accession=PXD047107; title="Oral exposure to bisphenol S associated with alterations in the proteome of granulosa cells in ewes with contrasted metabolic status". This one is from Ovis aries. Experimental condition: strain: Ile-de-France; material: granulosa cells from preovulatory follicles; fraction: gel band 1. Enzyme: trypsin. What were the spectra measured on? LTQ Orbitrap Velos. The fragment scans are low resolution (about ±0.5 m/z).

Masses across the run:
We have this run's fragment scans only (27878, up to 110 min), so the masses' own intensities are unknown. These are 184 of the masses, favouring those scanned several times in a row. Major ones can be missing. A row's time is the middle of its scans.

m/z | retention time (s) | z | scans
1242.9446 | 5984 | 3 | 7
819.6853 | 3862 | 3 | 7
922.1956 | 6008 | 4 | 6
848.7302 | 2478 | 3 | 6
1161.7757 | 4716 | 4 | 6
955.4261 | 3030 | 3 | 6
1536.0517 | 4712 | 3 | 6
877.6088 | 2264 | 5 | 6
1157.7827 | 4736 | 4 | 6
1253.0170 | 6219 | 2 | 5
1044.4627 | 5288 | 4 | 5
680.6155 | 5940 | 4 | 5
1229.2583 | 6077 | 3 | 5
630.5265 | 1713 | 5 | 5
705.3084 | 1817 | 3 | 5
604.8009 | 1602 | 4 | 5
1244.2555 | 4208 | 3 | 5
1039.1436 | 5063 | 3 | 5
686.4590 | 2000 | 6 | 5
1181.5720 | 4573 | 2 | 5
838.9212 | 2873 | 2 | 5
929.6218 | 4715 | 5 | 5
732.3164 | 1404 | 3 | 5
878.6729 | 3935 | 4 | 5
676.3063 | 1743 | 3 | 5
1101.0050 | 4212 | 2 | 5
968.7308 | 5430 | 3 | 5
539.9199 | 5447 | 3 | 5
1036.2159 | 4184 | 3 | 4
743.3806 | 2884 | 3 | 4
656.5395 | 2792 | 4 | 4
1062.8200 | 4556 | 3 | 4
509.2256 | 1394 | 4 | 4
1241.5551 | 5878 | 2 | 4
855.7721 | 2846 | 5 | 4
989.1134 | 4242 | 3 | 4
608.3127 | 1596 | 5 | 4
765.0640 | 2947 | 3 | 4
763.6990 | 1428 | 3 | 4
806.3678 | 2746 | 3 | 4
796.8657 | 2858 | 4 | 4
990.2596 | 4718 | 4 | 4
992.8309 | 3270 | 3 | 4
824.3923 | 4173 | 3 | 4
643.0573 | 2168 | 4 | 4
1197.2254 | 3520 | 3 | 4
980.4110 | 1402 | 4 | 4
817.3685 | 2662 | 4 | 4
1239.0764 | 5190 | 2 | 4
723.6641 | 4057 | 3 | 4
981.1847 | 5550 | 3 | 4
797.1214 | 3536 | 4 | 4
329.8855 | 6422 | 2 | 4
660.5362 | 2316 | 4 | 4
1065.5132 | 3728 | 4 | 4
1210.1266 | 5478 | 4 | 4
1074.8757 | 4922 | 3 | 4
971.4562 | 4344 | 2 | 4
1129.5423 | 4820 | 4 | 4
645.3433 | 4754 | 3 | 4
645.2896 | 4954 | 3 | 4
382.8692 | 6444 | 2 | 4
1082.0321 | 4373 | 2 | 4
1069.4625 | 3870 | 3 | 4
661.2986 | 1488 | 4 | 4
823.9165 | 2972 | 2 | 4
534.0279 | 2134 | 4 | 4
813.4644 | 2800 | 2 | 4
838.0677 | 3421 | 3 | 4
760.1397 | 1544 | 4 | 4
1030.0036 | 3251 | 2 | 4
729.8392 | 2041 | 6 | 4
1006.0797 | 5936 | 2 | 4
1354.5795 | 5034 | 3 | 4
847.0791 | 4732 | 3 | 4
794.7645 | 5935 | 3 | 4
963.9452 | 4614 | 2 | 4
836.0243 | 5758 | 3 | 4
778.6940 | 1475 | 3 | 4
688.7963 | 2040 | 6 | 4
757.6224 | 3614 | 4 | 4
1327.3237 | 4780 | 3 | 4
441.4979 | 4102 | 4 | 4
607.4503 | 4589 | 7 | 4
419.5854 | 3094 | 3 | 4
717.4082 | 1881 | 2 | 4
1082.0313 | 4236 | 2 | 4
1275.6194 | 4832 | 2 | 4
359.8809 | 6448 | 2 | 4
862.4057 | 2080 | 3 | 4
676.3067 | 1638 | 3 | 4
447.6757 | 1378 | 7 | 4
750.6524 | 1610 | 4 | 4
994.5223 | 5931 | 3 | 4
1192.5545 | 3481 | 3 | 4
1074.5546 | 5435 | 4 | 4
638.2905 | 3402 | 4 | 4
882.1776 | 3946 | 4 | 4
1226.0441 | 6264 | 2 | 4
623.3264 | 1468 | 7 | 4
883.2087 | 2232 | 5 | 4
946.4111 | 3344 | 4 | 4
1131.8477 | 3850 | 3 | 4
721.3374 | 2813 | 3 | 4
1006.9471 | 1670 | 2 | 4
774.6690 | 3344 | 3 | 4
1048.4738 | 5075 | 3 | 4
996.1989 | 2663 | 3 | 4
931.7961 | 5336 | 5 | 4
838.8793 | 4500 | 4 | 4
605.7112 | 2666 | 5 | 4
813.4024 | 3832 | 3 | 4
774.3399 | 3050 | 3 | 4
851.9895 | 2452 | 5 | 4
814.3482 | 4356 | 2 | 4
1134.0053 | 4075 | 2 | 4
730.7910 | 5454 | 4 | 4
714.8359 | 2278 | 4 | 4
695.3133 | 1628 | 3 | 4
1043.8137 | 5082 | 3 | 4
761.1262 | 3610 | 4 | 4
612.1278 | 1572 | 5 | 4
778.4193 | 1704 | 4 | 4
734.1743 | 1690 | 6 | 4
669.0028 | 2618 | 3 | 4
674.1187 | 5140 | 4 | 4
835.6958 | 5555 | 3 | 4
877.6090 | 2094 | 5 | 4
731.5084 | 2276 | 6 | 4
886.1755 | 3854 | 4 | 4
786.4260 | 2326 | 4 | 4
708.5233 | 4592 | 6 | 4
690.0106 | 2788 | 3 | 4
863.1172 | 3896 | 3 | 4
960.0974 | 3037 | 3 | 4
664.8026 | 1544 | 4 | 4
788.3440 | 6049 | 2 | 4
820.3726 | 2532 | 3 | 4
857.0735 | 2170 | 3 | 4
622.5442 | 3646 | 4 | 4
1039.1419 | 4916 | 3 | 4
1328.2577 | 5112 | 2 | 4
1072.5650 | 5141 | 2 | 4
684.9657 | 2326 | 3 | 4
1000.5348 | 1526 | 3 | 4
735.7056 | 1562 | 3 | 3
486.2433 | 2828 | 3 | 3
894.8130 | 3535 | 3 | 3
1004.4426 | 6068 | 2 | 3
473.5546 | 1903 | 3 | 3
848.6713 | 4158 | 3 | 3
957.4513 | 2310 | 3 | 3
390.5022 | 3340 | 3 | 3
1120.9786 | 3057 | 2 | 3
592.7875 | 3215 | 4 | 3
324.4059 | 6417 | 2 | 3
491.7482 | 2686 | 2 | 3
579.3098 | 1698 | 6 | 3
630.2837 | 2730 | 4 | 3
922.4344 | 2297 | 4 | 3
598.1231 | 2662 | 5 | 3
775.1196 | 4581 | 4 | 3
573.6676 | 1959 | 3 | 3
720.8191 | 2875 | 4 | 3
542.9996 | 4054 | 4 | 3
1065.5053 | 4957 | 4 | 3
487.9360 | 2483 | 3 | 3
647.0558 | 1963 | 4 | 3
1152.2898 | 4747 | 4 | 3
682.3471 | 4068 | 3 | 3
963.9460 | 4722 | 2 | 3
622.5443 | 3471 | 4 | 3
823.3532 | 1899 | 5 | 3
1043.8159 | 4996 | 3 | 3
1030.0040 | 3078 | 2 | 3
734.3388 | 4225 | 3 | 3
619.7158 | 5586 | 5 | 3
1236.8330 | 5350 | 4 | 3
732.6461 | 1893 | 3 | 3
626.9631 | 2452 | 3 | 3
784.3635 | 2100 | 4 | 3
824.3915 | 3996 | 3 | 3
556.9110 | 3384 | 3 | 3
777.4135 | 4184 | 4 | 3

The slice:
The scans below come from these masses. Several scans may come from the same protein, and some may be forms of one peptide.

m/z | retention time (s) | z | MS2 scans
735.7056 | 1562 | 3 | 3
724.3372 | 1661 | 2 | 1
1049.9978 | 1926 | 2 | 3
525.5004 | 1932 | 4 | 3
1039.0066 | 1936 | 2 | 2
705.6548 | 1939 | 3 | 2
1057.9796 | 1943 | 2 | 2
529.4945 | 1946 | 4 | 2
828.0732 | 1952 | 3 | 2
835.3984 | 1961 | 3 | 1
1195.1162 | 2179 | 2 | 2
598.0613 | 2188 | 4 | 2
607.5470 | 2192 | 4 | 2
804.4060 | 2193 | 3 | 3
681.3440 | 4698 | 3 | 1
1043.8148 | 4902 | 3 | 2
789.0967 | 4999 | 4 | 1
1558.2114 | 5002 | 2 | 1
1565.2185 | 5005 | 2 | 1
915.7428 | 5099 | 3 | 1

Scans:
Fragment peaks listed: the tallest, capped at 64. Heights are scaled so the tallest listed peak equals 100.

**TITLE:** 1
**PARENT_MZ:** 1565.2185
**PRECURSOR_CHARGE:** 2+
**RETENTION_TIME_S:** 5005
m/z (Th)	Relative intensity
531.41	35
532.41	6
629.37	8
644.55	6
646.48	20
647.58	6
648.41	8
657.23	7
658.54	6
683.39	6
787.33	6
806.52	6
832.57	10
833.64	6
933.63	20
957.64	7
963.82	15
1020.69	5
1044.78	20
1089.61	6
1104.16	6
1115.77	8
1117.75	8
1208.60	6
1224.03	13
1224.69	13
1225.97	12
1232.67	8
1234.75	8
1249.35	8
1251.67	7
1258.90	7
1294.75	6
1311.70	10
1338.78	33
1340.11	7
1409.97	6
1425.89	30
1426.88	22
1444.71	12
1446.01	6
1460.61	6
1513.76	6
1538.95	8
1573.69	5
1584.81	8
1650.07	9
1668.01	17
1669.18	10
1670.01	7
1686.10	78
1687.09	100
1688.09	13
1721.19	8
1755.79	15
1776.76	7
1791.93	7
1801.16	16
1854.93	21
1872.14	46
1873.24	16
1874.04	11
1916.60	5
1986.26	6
Suggested sequence: FGSYC[Propionamide]PTTC[Carbamidomethyl]GIADFLSNYQTSVDKDLR
Estimated confidence: 35%
Runners-up: anything else, 65%
Protein: Fibrinogen gamma chain (FGG, A0AC11BYL8), if the peptide is right
Assigned peaks: y4 531.41; y4 isotope 532.41; b5 629.37; y5 646.48; y5 isotope 647.58; y7 832.57; y7 isotope 833.64; y8 933.63; y10 1224.69; b12-H2O 1311.70; y11 1338.78; y12 1425.89; y12 isotope 1426.88; b13 1444.71; y13 1538.95; b14-H2O 1573.69; y14-H2O 1668.01; y14-H2O isotope 1669.18; y14 1686.10; y14 isotope 1687.09; b16 1791.93; y15 1801.16; y16-NH3 1854.93; y16 1872.14; y16 isotope 1873.24

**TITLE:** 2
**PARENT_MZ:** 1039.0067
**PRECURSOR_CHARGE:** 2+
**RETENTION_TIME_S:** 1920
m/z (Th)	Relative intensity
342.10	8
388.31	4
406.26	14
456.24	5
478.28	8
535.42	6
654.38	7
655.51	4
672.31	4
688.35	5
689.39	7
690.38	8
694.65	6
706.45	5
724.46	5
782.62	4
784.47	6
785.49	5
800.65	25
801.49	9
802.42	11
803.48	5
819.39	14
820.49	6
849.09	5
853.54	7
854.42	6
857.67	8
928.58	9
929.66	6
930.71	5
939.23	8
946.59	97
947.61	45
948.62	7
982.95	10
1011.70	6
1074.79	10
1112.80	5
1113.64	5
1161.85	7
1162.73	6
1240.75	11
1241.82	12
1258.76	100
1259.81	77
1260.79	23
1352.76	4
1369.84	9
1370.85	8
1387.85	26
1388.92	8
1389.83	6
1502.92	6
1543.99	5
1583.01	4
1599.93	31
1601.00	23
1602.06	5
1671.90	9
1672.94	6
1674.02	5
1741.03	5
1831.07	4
Suggested sequence: ISYNPDEPSKPSNIESATK
Estimated confidence: 99%
Runners-up: n/a
Protein: Fibrinogen gamma chain (FGG, A0AC11BYL8)
Assigned peaks: y4-H2O 388.31; y4 406.26; b4 478.28; y5 535.42; b6-H2O 672.31; b6 690.38; y13²⁺ 694.65; y15²⁺ 800.65; b7-NH3 802.42; b7-NH3 isotope 803.48; b7 819.39; b7 isotope 820.49; y16²⁺ 857.67; y9-H2O 928.58; y9-H2O isotope 929.66; y17²⁺ 939.23; y9 946.59; y9 isotope 947.61; y18²⁺ 982.95; y10 1074.79; y12-H2O 1240.75; y12-NH3 1241.82; y12 1258.76; y12 isotope 1259.81; y13-H2O 1369.84; y13-H2O isotope 1370.85; y13 1387.85; y13 isotope 1388.92; y14 1502.92; y15 1599.93; y15 isotope 1601.00; b15 1671.90; b15 isotope 1672.94; b16-H2O 1741.03

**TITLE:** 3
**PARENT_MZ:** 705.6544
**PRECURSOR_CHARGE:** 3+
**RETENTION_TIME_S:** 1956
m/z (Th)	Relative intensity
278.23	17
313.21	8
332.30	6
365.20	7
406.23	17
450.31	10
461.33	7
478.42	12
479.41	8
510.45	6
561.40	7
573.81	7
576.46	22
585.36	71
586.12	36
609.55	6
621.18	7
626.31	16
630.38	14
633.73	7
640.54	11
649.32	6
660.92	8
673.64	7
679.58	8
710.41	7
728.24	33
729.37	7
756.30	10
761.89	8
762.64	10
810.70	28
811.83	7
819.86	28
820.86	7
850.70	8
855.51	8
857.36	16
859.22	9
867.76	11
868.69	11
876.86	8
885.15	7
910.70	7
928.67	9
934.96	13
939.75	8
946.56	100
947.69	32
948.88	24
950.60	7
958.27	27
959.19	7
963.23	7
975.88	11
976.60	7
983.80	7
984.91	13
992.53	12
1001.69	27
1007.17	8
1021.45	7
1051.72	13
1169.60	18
Relative to scan 2, this peptide measures about 37.94 Da heavier. The peaks in common include scan 2's b4, y4 and y9. Moved by the same mass, divided by the ion's charge: that scan's b7 to 857.36, y15²⁺ to 819.86, y16²⁺ to 876.86, y17²⁺ to 958.27, y18²⁺ to 1001.69.
Suggested sequence: ISYNPDEPSKPSNIESATK plus a calcium ion in place of two protons (+37.947 Da), site not determined
Estimated confidence: 90%
Runners-up: n/a
Protein: Fibrinogen gamma chain (FGG, A0AC11BYL8)
Assigned peaks: y4 406.23; a4 450.31; b4-NH3 461.33; b4 478.42; b10-H2O²⁺ 576.46; b10²⁺ 585.36; y7 or y14-NH3²⁺ 762.64; y15²⁺ 819.86; b15²⁺ 855.51; b7 857.36; y16²⁺ 876.86; y9 946.56; y9 isotope 947.69; y17²⁺ 958.27; b18²⁺ 984.91; y18-H2O²⁺ 992.53; y18²⁺ 1001.69; b10 1169.60

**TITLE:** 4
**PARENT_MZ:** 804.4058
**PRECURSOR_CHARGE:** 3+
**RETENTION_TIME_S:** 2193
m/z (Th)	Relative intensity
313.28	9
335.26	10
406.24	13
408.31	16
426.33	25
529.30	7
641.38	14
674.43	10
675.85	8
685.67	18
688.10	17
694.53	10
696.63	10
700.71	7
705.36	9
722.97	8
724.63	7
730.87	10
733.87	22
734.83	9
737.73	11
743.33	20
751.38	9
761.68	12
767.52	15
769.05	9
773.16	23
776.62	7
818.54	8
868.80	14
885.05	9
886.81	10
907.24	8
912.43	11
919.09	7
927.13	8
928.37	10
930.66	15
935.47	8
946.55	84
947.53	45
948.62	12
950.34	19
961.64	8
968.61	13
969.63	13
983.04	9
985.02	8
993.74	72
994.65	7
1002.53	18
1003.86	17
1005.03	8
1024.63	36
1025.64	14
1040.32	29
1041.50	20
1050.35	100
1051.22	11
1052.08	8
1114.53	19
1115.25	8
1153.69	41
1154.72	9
Suggested sequence: AIKISYNPDEPSKPSNIESATK plus a sodium ion in place of a proton (+21.982 Da), site not determined
Estimated confidence: 40%
Runners-up: anything else, 60%
Protein: Fibrinogen gamma chain (FGG, A0AC11BYL8), if the peptide is right
Assigned peaks: b3 313.28; y4 406.24; b4-H2O 408.31; b4 426.33; y13²⁺ 694.53; y19³⁺ 700.71; b13-H2O²⁺ 724.63; y16²⁺ 868.80; y9 946.55; y9 isotope 947.53; y17²⁺ 950.34; y18²⁺ 993.74; b18²⁺ 1003.86; b9 1024.63; b9 isotope 1025.64; y19²⁺ 1050.35; b10 1153.69; b10 isotope 1154.72

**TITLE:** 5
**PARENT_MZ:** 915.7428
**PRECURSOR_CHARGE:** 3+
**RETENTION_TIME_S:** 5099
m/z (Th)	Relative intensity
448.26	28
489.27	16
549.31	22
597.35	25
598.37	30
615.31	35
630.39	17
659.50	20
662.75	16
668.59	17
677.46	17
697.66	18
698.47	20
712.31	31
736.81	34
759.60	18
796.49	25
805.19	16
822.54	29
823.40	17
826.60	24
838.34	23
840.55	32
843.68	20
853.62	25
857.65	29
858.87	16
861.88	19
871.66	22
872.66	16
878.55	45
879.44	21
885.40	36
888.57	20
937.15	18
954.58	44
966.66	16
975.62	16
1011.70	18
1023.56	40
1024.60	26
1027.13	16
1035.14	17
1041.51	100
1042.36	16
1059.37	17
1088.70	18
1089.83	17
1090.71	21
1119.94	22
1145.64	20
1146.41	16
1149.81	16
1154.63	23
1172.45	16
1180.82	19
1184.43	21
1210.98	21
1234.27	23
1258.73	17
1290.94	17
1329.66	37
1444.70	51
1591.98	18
Suggested sequence: FGSYC[Carbamidomethyl]PTTC[Propionamide]GIADFLSNYQTSVDK
Estimated confidence: 70%
Runners-up: anything else, 30%
Protein: Fibrinogen gamma chain (FGG, A0AC11BYL8), if the peptide is right
Assigned peaks: y4 448.26; y5 549.31; b5-H2O 597.35; b5 615.31; y6 677.46; b6 712.31; b14²⁺ 796.49; y7 840.55; y8 954.58; y9-H2O 1023.56; y9-H2O isotope 1024.60; b18²⁺ 1035.14; y9 1041.51; y9 isotope 1042.36; b20²⁺ 1149.81; y10 1154.63; b11 1258.73; b12 1329.66; b13 1444.70

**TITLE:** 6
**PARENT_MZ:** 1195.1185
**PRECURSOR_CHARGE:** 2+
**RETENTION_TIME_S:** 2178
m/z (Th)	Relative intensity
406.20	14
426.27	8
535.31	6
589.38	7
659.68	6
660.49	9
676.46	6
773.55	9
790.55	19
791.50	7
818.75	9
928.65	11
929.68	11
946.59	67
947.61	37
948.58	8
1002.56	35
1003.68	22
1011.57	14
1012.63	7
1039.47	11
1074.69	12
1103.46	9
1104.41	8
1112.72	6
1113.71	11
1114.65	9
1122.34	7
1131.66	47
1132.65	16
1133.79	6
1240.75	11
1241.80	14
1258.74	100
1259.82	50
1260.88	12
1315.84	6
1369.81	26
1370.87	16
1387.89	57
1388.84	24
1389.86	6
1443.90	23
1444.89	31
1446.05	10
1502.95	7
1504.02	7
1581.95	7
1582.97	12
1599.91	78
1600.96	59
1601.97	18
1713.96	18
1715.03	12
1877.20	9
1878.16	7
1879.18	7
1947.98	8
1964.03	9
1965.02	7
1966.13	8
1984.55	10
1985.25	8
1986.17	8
Relative to scan 2, this peptide measures about 312.22 Da heavier. The peaks in common include scan 2's y4, y5, y9, y10, y12, y13, y14 and y15. Moved by the same mass: that scan's b4 to 790.55 (b7 here), b6 to 1002.56 (b9 here), b7 to 1131.66 (b10 here).
Suggested sequence: AIKISYNPDEPSKPSNIESATK
Estimated confidence: 99%
Runners-up: n/a
Protein: Fibrinogen gamma chain (FGG, A0AC11BYL8)
Assigned peaks: y4 406.20; b4 426.27; y5 535.31; b6 676.46; b7-NH3 773.55; b7 790.55; y9 946.59; y9 isotope 947.61; b9 1002.56; b9 isotope 1003.68; y19²⁺ 1039.47; y10 1074.69; y20²⁺ 1103.46; b10-H2O 1113.71; b21²⁺ 1122.34; b10 1131.66; b10 isotope 1132.65; y12-H2O 1240.75; y12-NH3 1241.80; y12 1258.74; y12 isotope 1259.82; b12 1315.84; y13-H2O 1369.81; y13-H2O isotope 1370.87; y13 1387.89; y13 isotope 1388.84; b13 1443.90; y14 1502.95; y14 isotope 1504.02; y15-H2O 1581.95; y15 1599.91; y15 isotope 1600.96; y16 1713.96; y16 isotope 1715.03; y18 1964.03; y18 isotope 1965.02

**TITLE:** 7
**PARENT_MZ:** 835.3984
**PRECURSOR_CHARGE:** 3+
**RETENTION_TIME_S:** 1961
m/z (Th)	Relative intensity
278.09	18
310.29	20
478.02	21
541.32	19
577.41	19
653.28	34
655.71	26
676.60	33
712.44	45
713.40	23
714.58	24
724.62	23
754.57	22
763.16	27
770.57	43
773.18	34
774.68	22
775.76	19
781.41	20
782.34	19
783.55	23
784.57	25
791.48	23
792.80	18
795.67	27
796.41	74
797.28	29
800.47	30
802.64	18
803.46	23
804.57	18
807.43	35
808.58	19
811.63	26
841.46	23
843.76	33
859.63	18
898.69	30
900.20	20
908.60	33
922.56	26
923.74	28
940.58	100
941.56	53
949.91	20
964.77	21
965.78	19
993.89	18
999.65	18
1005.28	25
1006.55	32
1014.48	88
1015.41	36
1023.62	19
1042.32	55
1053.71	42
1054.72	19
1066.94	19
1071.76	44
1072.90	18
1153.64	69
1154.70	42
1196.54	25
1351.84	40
Suggested sequence: ISYNPDEPSKPSNIESATKNYK with a sodium ion in place of a proton (+21.982 Da); the site is not settled
Estimated confidence: 90%
Runners-up: n/a
Protein: Fibrinogen gamma chain (FGG, A0AC11BYL8)
Assigned peaks: y2 310.29; b10²⁺ 577.41; y5 653.28; y12²⁺ 676.60; b6 712.44; b6 isotope 713.40; y19³⁺ 714.58; y6 724.62; y7 811.63; b7 841.46; y8-H2O 922.56; y8 940.58; y8 isotope 941.56; y18-H2O²⁺ 1005.28; y18²⁺ 1014.48; y9 1053.71; y9 isotope 1054.72; b10 1153.64; b10 isotope 1154.70; y21²⁺ 1196.54; y12 1351.84

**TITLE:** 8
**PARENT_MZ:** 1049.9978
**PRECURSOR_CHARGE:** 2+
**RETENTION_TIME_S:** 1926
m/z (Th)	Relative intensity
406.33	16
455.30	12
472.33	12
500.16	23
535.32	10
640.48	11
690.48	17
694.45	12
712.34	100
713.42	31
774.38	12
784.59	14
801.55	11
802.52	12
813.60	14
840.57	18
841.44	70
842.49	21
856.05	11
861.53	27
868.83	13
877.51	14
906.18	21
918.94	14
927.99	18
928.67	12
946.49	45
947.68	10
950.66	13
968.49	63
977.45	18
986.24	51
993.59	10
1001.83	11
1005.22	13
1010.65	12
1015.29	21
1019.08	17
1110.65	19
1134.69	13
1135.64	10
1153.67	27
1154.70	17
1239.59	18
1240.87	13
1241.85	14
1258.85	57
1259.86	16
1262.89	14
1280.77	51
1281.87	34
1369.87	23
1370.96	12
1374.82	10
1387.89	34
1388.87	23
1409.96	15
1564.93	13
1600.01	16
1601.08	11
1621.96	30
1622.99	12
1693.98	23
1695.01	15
Suggested sequence: ISYNPDEPSKPSNIESATK with a sodium ion in place of a proton (+21.982 Da) (unlocalised)
Estimated confidence: 40%
Runners-up: anything else, 60%
Protein: Fibrinogen gamma chain (FGG, A0AC11BYL8), if the peptide is right
Assigned peaks: y4 406.33; y5 535.32; b6-H2O 694.45; b6 712.34; b6 isotope 713.42; b7 841.44; b7 isotope 842.49; y16²⁺ 868.83; y9-H2O 928.67; y9 946.49; y9 isotope 947.68; y18²⁺ 993.59; b10 1153.67; b10 isotope 1154.70; y12 1258.85; y12 isotope 1259.86; y13-H2O 1369.87; y13-H2O isotope 1370.96; y13 1387.89; y13 isotope 1388.87; b14 1564.93; y15 1621.96; y15 isotope 1622.99; b15 1693.98; b15 isotope 1695.01

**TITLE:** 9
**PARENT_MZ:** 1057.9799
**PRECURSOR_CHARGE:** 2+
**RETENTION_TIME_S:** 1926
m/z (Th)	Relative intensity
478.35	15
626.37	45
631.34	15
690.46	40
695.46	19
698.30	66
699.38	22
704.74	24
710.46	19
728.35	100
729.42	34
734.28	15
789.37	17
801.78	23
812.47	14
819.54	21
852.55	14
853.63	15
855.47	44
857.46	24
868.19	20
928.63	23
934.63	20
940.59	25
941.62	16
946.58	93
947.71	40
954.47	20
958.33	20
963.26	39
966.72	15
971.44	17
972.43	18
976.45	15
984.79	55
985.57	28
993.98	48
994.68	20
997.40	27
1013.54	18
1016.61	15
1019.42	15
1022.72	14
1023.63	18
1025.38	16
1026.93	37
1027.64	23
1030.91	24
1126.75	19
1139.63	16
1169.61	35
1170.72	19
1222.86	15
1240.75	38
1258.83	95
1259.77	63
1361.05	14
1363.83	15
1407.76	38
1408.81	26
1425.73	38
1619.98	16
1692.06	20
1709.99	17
The same neutral mass as scan 3, in a different charge state. Recurring here: that scan's b4, b7, b10, b15²⁺, y9, y15²⁺ and y17²⁺.
Suggested sequence: ISYNPDEPSKPSNIESATK and a calcium ion in place of two protons (+37.947 Da), position not fixed by the fragments
Estimated confidence: 90%
Runners-up: n/a
Protein: Fibrinogen gamma chain (FGG, A0AC11BYL8)
Assigned peaks: b4 478.35; b6 690.46; y15²⁺ 819.54; b15²⁺ 855.47; b7 857.46; y9-H2O 928.63; b17²⁺ 934.63; y9 946.58; y9 isotope 947.71; b8 954.47; y17²⁺ 958.33; a9 1013.54; b10 1169.61; b10 isotope 1170.72; y12 1258.83; y12 isotope 1259.77; y13 1425.73; b15 1709.99

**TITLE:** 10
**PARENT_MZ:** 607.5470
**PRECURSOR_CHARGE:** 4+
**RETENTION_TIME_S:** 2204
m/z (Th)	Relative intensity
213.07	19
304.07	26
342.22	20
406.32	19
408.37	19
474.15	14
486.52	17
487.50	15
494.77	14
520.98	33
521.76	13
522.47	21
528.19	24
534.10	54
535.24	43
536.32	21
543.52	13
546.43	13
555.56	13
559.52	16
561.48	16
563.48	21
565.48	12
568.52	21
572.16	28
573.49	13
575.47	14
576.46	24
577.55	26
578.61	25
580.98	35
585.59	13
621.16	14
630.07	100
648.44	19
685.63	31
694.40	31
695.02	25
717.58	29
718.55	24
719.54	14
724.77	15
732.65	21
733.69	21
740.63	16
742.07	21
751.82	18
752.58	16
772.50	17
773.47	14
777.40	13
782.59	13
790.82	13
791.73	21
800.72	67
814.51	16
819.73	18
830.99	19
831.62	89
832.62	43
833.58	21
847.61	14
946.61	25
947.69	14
Suggested sequence: AIKISYNPDEPSKPSNIESATK with a calcium ion in place of two protons (+37.947 Da) (unlocalised)
Estimated confidence: 40%
Runners-up: anything else, 60%
Protein: Fibrinogen gamma chain (FGG, A0AC11BYL8), if the peptide is right
Assigned peaks: y4 406.32; b4-H2O 408.37; b9²⁺ 520.98; y11²⁺ 580.98; y12²⁺ 630.07; y6 648.44; y13²⁺ 694.40; b7-H2O 772.50; y9 946.61; y9 isotope 947.69

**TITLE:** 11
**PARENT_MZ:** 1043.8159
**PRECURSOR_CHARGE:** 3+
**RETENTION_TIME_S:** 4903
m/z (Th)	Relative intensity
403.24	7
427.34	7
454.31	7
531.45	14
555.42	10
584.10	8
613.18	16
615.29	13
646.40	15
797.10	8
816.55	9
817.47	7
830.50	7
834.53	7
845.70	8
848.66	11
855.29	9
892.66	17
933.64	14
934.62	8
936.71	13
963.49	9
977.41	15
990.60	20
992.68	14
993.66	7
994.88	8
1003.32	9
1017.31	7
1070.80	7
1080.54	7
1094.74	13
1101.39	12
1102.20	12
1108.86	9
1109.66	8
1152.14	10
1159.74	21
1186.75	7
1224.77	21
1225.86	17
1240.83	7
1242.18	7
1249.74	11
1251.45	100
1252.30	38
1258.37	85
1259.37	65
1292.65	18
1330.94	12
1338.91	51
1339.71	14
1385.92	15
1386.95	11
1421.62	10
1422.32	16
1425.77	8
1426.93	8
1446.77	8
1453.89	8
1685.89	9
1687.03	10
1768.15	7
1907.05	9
Suggested sequence: FGSYC[Propionamide]PTTC[Carbamidomethyl]GIADFLSNYQTSVDKDLR
Estimated confidence: 70%
Runners-up: anything else, 30%
Protein: Fibrinogen gamma chain (FGG, A0AC11BYL8), if the peptide is right
Assigned peaks: y3 403.24; a4 427.34; y4 531.45; y10²⁺ 613.18; y5 646.40; y8 933.64; y8 isotope 934.62; y16²⁺ 936.71; y20²⁺ 1152.14; y10 1224.77; y10 isotope 1225.86; y22-H2O²⁺ 1242.18; y22²⁺ 1251.45; b11 1258.37; b11 isotope 1259.37; y11 1338.91; b25²⁺ 1421.62; y12 1425.77; y14 1685.89; y14 isotope 1687.03

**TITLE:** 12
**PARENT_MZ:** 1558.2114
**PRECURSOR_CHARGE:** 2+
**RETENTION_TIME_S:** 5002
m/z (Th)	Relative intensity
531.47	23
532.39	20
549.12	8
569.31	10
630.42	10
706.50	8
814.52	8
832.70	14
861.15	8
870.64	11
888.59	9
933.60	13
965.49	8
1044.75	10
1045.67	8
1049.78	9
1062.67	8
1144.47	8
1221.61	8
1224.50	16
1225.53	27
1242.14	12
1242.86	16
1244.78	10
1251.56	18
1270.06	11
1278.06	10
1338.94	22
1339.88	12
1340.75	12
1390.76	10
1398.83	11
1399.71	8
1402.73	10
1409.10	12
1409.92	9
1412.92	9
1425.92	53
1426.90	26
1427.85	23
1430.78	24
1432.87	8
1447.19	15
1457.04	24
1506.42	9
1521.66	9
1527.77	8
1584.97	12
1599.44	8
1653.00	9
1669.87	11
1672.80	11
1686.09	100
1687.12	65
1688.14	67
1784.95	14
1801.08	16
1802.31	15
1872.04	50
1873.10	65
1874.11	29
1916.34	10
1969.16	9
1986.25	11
Suggested sequence: FGSYC[Carbamidomethyl]PTTC[Carbamidomethyl]GIADFLSNYQTSVDKDLR
Estimated confidence: 90%
Runners-up: n/a
Protein: Fibrinogen gamma chain (FGG, A0AC11BYL8)
Assigned peaks: y4 531.47; y7-H2O 814.52; y7 832.70; y8 933.60; y9-NH3 1044.75; y9-NH3 isotope 1045.67; b11 1244.78; y22²⁺ 1251.56; y11 1338.94; y11 isotope 1339.88; a13 1402.73; y24²⁺ or b13-H2O 1412.92; y12 1425.92; y12 isotope 1426.90; b13 1430.78; b15-H2O 1672.80; y14 1686.09; y14 isotope 1687.12; y15 1801.08; y16 1872.04; y16 isotope 1873.10

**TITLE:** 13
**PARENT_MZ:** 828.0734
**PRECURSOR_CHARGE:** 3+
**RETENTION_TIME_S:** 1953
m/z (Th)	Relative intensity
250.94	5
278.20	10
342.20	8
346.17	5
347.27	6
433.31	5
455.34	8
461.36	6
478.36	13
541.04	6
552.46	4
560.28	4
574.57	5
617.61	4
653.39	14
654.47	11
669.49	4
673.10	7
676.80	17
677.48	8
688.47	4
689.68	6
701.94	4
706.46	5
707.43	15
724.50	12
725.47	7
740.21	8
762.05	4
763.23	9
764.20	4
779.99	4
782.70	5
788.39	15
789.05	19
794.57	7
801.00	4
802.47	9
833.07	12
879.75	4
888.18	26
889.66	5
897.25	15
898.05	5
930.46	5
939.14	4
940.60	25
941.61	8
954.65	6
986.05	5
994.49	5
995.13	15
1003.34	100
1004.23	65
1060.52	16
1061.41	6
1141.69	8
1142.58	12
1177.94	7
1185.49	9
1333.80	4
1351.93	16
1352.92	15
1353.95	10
Compared with scan 7, this peptide measures about 21.97 Da lighter. The peaks in common include that scan's y5, y6, y8, y12 and y12²⁺. Moved by the same mass, divided by the ion's charge: scan 7's y18²⁺ to 1003.34, y21²⁺ to 1185.49.
Suggested sequence: ISYNPDEPSKPSNIESATKNYK
Estimated confidence: 98%
Runners-up: n/a
Protein: Fibrinogen gamma chain (FGG, A0AC11BYL8)
Assigned peaks: b4-NH3 461.36; b4 478.36; y4 552.46; y5 653.39; y12²⁺ 676.80; y6-NH3 or y19³⁺ 707.43; y6 724.50; y6 isotope 725.47; b14-H2O²⁺ 763.23; y7-NH3 794.57; b7-NH3 802.47; y16-H2O²⁺ 888.18; y16²⁺ 897.25; y8 940.60; y8 isotope 941.61; y17²⁺ 954.65; y18²⁺ 1003.34; y19²⁺ 1060.52; y20²⁺ 1141.69; y21²⁺ 1185.49; y12-H2O 1333.80; y12 1351.93; y12 isotope 1352.92

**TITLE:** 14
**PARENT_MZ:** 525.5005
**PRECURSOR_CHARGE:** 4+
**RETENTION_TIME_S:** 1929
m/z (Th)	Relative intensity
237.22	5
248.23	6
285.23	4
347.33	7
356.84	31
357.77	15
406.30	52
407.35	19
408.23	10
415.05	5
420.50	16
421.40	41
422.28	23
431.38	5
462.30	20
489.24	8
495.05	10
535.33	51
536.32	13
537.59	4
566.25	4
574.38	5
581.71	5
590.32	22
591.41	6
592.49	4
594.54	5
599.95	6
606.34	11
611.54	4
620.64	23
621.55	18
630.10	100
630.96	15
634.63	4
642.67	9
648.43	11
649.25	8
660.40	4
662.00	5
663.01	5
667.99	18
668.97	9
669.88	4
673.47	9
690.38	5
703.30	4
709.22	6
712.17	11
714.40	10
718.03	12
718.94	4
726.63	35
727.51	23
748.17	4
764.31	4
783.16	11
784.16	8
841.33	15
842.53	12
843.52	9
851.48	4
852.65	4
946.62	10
Relative to scan 2, this peptide measures about 21.97 Da heavier. Recurring here: scan 2's y4, y5 and y9. Moved by the same mass: that scan's b7 to 841.33.
Suggested sequence: ISYNPDEPSKPSNIESATK + a sodium ion in place of a proton (+21.982 Da) (site open)
Estimated confidence: 90%
Runners-up: n/a
Protein: Fibrinogen gamma chain (FGG, A0AC11BYL8)
Assigned peaks: y2 248.23; b6²⁺ 356.84; y4 406.30; y4 isotope 407.35; y12³⁺ 420.50; b7²⁺ 421.40; y5 535.33; y5 isotope 536.32; y12²⁺ 630.10; y6 648.43; b13²⁺ 726.63; b14²⁺ 783.16; b7 841.33; y9 946.62

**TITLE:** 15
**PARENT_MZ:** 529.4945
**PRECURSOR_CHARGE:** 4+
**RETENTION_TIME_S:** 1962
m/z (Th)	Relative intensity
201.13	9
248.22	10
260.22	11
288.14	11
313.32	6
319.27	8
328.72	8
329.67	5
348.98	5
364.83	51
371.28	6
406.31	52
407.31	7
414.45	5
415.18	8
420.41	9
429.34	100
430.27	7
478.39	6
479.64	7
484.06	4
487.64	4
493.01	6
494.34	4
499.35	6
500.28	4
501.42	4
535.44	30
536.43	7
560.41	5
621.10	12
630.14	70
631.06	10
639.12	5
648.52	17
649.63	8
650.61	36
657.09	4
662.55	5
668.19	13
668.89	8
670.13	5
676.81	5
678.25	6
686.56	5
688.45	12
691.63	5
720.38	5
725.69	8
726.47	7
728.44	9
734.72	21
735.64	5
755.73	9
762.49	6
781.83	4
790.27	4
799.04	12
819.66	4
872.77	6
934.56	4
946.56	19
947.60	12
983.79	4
The same neutral mass as scan 9, at another charge. A modification may sit on another residue here, which would move the fragments between the two sites. Shared peaks include scan 9's b4, b17²⁺, y9 and y15²⁺.
Suggested sequence: ISYNPDEPSKPSNIESATK plus a calcium ion in place of two protons (+37.947 Da), site not determined
Estimated confidence: 90%
Runners-up: n/a
Protein: Fibrinogen gamma chain (FGG, A0AC11BYL8)
Assigned peaks: b2 201.13; y2 248.22; y3 319.27; b6²⁺ 364.83; y4 406.31; y4 isotope 407.31; b7²⁺ 429.34; b4 478.39; y5 535.44; y5 isotope 536.43; y12-H2O²⁺ 621.10; y12²⁺ 630.14; y6 648.52; y6 isotope 649.63; y18³⁺ or b12-H2O²⁺ 668.19; b6 728.44; b13²⁺ 734.72; y7 762.49; y15²⁺ 819.66; b17²⁺ 934.56; y9 946.56; y9 isotope 947.60

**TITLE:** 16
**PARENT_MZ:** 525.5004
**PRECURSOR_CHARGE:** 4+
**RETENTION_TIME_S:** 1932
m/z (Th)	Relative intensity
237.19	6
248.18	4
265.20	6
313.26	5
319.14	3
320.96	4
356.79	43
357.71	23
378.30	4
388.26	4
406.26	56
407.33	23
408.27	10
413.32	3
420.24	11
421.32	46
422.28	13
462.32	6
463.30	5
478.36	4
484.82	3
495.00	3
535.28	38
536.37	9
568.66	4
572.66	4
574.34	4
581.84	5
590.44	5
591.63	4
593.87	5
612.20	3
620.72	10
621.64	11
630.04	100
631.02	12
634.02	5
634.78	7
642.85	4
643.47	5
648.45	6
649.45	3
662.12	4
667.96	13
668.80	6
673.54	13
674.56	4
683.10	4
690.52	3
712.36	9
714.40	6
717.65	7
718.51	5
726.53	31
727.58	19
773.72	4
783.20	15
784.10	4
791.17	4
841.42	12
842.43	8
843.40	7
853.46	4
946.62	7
The same precursor as scan 14 and at about the same time. Shared peaks include that scan's b14²⁺, y2, y4, y5, y6, y9, y12²⁺ and y12³⁺.
Suggested sequence: ISYNPDEPSKPSNIESATK plus a sodium ion in place of a proton (+21.982 Da), site not determined
Estimated confidence: 90%
Runners-up: n/a
Protein: Fibrinogen gamma chain (FGG, A0AC11BYL8)
Assigned peaks: y2 248.18; b6²⁺ 356.79; y4 406.26; y12³⁺ 420.24; b7²⁺ 421.32; b4 478.36; y5 535.28; y5 isotope 536.37; y12²⁺ 630.04; y6 648.45; y6 isotope 649.45; b6 712.36; b13²⁺ 726.53; b14²⁺ 783.20; b7 841.42; b7 isotope 842.43; y9 946.62

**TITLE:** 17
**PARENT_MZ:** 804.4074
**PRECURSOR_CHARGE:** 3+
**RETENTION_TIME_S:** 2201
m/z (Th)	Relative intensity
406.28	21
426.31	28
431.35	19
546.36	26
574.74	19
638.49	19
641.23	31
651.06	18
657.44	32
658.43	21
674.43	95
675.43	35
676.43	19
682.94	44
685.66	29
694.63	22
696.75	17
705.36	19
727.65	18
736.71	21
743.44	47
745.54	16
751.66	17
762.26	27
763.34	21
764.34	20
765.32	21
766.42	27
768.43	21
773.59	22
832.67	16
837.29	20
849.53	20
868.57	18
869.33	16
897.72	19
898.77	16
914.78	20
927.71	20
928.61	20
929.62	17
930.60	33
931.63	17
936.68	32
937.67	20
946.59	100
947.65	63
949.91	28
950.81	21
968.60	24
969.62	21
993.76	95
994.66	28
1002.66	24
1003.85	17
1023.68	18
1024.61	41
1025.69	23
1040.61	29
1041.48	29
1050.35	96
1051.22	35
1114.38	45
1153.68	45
Relative to scan 6, the neutral mass is about 21.98 Da heavier. Shared peaks include scan 6's b4, y4 and y9. Moved by the same mass, divided by the ion's charge: scan 6's b9 to 1024.61, b10 to 1153.68, y19²⁺ to 1050.35, y20²⁺ to 1114.38.
Suggested sequence: AIKISYNPDEPSKPSNIESATK with a sodium ion in place of a proton (+21.982 Da) (unlocalised)
Estimated confidence: 90%
Runners-up: n/a
Protein: Fibrinogen gamma chain (FGG, A0AC11BYL8)
Assigned peaks: y4 406.28; b4 426.31; y13²⁺ 694.63; y20³⁺ 743.44; y8 849.53; y16²⁺ 868.57; y9 946.59; y9 isotope 947.65; y18²⁺ 993.76; b9 1024.61; b9 isotope 1025.69; y19²⁺ 1050.35; y20²⁺ 1114.38; b10 1153.68

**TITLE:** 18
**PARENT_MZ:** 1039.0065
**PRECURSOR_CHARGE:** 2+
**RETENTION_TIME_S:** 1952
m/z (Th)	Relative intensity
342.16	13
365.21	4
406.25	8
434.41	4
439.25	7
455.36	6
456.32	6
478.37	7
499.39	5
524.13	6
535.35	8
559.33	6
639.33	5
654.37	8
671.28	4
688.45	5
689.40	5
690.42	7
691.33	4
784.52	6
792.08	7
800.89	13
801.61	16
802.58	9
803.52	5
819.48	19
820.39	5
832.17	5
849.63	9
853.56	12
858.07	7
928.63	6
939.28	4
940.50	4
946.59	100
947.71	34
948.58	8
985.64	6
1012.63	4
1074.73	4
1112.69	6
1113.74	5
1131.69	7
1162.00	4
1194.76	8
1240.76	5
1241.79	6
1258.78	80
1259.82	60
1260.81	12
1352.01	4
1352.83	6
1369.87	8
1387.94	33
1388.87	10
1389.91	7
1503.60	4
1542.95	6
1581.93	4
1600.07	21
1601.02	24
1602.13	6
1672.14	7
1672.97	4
Same precursor as scan 2. Shared peaks include scan 2's y5, y9, y10, y12, y13, y15, y15²⁺ and y17²⁺.
Suggested sequence: ISYNPDEPSKPSNIESATK
Estimated confidence: 99%
Runners-up: n/a
Protein: Fibrinogen gamma chain (FGG, A0AC11BYL8)
Assigned peaks: y4 406.25; b4 478.37; y5 535.35; b6 690.42; b6 isotope 691.33; y15²⁺ 800.89; b7-H2O 801.61; b7-H2O isotope 802.58; b7 819.48; b7 isotope 820.39; y8 849.63; y9-H2O 928.63; y17²⁺ 939.28; y9 946.59; y9 isotope 947.71; b9-H2O 985.64; y10 1074.73; b10 1131.69; y12-H2O 1240.76; y12-NH3 1241.79; y12 1258.78; y12 isotope 1259.82; y13-H2O 1369.87; y13 1387.94; y13 isotope 1388.87; b14 1542.95; y15-H2O 1581.93; y15 1600.07; y15 isotope 1601.02

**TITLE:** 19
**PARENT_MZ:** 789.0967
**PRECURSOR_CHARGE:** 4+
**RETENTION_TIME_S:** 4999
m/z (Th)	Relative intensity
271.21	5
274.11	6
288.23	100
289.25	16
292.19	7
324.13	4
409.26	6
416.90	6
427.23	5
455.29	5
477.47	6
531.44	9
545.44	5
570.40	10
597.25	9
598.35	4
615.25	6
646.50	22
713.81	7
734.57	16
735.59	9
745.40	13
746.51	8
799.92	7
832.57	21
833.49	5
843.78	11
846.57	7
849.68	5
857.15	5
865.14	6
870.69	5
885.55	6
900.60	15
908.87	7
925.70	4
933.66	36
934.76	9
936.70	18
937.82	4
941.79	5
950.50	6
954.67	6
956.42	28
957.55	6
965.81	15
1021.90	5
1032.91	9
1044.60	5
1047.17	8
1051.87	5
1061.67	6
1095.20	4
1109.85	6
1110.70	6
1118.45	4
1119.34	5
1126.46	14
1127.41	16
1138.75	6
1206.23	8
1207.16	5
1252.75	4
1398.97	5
Suggested sequence: unknown

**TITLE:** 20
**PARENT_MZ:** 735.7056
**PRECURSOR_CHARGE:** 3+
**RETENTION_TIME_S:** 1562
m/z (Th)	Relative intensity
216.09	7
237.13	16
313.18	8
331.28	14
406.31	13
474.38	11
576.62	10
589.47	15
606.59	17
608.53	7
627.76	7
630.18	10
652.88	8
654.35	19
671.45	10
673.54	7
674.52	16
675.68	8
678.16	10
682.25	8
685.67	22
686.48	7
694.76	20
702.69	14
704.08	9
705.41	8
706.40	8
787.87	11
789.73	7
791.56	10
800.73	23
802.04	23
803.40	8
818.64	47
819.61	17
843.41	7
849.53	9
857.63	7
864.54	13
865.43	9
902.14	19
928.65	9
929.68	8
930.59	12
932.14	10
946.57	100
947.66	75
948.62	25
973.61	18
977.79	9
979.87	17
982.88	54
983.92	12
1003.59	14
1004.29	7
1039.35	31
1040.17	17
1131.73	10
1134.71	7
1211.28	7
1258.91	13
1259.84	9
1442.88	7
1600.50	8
Compared with scan 2, the neutral mass is about 128.10 Da heavier. The peaks in common include that scan's y4, y9, y12, y13²⁺, y15²⁺, y16²⁺ and y18²⁺. Moved by the same mass: scan 2's b4 to 606.59 (b5 here), b6 to 818.64 (b7 here).
Suggested sequence: KISYNPDEPSKPSNIESATK
Estimated confidence: 99%
Runners-up: n/a
Protein: Fibrinogen gamma chain (FGG, A0AC11BYL8)
Assigned peaks: y4 406.31; b5-NH3 589.47; b5 606.59; y13-H2O²⁺ or b6-H2O 685.67; y13²⁺ 694.76; y15-H2O²⁺ 791.56; y15²⁺ 800.73; b7 818.64; b7 isotope 819.61; y8 849.53; y16²⁺ 857.63; y9-H2O 928.65; y9 946.57; y18-H2O²⁺ 973.61; b18²⁺ 979.87; y18²⁺ 982.88; y19²⁺ 1039.35; b10 1131.73; y12 1258.91

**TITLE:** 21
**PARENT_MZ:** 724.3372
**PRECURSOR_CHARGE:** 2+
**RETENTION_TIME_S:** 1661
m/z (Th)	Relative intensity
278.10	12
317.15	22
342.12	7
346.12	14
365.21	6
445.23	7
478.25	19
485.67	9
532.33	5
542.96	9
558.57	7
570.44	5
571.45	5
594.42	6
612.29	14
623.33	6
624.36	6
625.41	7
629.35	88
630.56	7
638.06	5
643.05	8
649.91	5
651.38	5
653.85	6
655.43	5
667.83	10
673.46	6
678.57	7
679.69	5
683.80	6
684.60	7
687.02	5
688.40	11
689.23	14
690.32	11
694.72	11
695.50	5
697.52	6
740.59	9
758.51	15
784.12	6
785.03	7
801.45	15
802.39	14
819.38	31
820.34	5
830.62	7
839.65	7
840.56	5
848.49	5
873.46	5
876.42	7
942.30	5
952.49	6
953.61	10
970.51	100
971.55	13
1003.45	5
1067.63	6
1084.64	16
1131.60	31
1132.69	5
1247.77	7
Against scan 18, this peptide measures about 629.34 Da lighter. The peaks in common include that scan's b4, b7 and b10. Shifted by that mass: that scan's y9 to 317.15 (y3 here), y10 to 445.23 (y4 here), y12 to 629.35 (y6 here), y13 to 758.51 (y7 here), y15 to 970.51 (y9 here).
Suggested sequence: ISYNPDEPSKPSN
Estimated confidence: 99%
Runners-up: n/a
Protein: Fibrinogen gamma chain (FGG, A0AC11BYL8)
Assigned peaks: y3 317.15; b3-H2O 346.12; y4 445.23; b4 478.25; y9²⁺ 485.67; y5 532.33; y10²⁺ 542.96; y6-NH3 612.29; y11²⁺ 624.36; y6 629.35; y12²⁺ 667.83; y7 758.51; b7-H2O 801.45; b7 819.38; b7 isotope 820.34; y8 873.46; y9-H2O 952.49; y9 970.51; y9 isotope 971.55; b9 1003.45; y10 1084.64; b10 1131.60; b10 isotope 1132.69

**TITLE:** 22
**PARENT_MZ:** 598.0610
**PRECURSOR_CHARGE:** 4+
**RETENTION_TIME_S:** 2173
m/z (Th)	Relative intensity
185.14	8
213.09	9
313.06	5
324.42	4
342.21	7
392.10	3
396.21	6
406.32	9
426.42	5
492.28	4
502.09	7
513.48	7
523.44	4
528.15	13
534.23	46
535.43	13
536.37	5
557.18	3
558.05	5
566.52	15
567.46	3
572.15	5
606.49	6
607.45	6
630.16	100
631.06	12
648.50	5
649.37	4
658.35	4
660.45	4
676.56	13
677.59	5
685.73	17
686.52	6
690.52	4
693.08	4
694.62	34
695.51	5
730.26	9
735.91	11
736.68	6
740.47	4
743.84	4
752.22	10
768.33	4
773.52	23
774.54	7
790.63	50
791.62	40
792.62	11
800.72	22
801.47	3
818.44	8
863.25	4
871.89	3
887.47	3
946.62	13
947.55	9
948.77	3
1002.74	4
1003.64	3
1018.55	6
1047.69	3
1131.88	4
The same neutral mass as scan 6, at another charge and at about the same time. Recurring here: that scan's b4, b6, b7, b9, y4, y5 and y9.
Suggested sequence: AIKISYNPDEPSKPSNIESATK
Estimated confidence: 99%
Runners-up: n/a
Protein: Fibrinogen gamma chain (FGG, A0AC11BYL8)
Assigned peaks: b2 185.14; y4 406.32; b4 426.42; b5 513.48; y15³⁺ 534.23; y5 535.43; y5 isotope 536.37; b10²⁺ 566.52; y12²⁺ 630.16; y6 648.50; b6 676.56; b6 isotope 677.59; y13²⁺ 694.62; y20³⁺ 735.91; y14²⁺ 752.22; b7-NH3 or y21³⁺ 773.52; b7 790.63; y15²⁺ 800.72; y9 946.62; y9 isotope 947.55; b9 1002.74

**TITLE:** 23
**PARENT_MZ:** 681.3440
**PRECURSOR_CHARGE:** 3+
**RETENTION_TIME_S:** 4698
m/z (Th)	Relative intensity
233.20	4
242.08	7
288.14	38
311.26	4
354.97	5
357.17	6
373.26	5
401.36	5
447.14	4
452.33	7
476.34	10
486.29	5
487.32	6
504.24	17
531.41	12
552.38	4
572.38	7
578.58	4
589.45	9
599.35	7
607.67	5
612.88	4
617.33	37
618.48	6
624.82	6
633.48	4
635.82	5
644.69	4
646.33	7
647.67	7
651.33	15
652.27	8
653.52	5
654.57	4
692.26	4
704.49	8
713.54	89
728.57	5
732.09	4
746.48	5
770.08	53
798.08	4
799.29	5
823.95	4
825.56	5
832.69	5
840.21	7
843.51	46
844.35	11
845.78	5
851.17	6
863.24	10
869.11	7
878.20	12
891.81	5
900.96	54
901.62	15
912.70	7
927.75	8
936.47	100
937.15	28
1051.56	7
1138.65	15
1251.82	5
Suggested sequence: GIADFLSNYQTSVDKDLR
Estimated confidence: 99%
Runners-up: n/a
Protein: Fibrinogen gamma chain (FGG, A0AC11BYL8)
Assigned peaks: b3 242.08; y2 288.14; b4 357.17; a5 or y12³⁺ 476.34; b5-H2O 486.29; b5 504.24; y4 or y9²⁺ 531.41; a6 589.45; b6-H2O 599.35; y10²⁺ 612.88; b6 617.33; b6 isotope 618.48; y5 646.33; b7 or y12-H2O²⁺ 704.49; y12²⁺ 713.54; y13²⁺ 770.08; y14²⁺ 843.51; b16²⁺ 878.20; y15²⁺ 900.96; y16²⁺ 936.47

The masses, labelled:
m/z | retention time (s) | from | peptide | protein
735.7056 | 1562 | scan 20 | KISYNPDEPSKPSNIESATK | FGG
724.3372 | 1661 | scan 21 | ISYNPDEPSKPSN | FGG
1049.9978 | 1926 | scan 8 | ISYNPDEPSKPSNIESATK with a sodium ion in place of a proton (+21.982 Da); the site is not settled (only a guess) | FGG, if the peptide is right
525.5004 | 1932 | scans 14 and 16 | ISYNPDEPSKPSNIESATK with a sodium ion in place of a proton (+21.982 Da) (unlocalised) | FGG
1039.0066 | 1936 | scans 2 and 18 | ISYNPDEPSKPSNIESATK | FGG
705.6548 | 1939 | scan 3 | ISYNPDEPSKPSNIESATK + a calcium ion in place of two protons (+37.947 Da) (site open) | FGG
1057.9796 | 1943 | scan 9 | ISYNPDEPSKPSNIESATK with a calcium ion in place of two protons (+37.947 Da) (unlocalised) | FGG
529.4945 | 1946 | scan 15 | ISYNPDEPSKPSNIESATK, carrying a calcium ion in place of two protons (+37.947 Da) at an undetermined site | FGG
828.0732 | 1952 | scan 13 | ISYNPDEPSKPSNIESATKNYK | FGG
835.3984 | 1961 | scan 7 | ISYNPDEPSKPSNIESATKNYK and a sodium ion in place of a proton (+21.982 Da), position not fixed by the fragments | FGG
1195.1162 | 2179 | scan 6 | AIKISYNPDEPSKPSNIESATK | FGG
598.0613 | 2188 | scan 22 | AIKISYNPDEPSKPSNIESATK | FGG
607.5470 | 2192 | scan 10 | AIKISYNPDEPSKPSNIESATK and a calcium ion in place of two protons (+37.947 Da), position not fixed by the fragments (only a guess) | FGG, if the peptide is right
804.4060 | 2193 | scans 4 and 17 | AIKISYNPDEPSKPSNIESATK + a sodium ion in place of a proton (+21.982 Da) (site open) | FGG
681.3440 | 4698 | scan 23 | GIADFLSNYQTSVDKDLR | FGG
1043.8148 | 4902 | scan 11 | FGSYC[Propionamide]PTTC[Carbamidomethyl]GIADFLSNYQTSVDKDLR (uncertain) | FGG, if the peptide is right
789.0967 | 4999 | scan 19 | not assigned | -
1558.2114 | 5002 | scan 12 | FGSYC[Carbamidomethyl]PTTC[Carbamidomethyl]GIADFLSNYQTSVDKDLR | FGG
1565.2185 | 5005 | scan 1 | FGSYC[Propionamide]PTTC[Carbamidomethyl]GIADFLSNYQTSVDKDLR (only a guess) | FGG, if the peptide is right
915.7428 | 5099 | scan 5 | FGSYC[Carbamidomethyl]PTTC[Propionamide]GIADFLSNYQTSVDK (uncertain) | FGG, if the peptide is right

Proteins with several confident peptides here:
- Scans 2, 3, 6, 7, 9, 12, 13, 14, 15, 16, 17, 18, 20, 21, 22 and 23: 7 peptides of Fibrinogen gamma chain (FGG, A0AC11BYL8). These scans cover residues 39-65 and 87-111 of its 434 residues. Scans 1, 4, 5, 8, 10 and 11 may belong here too.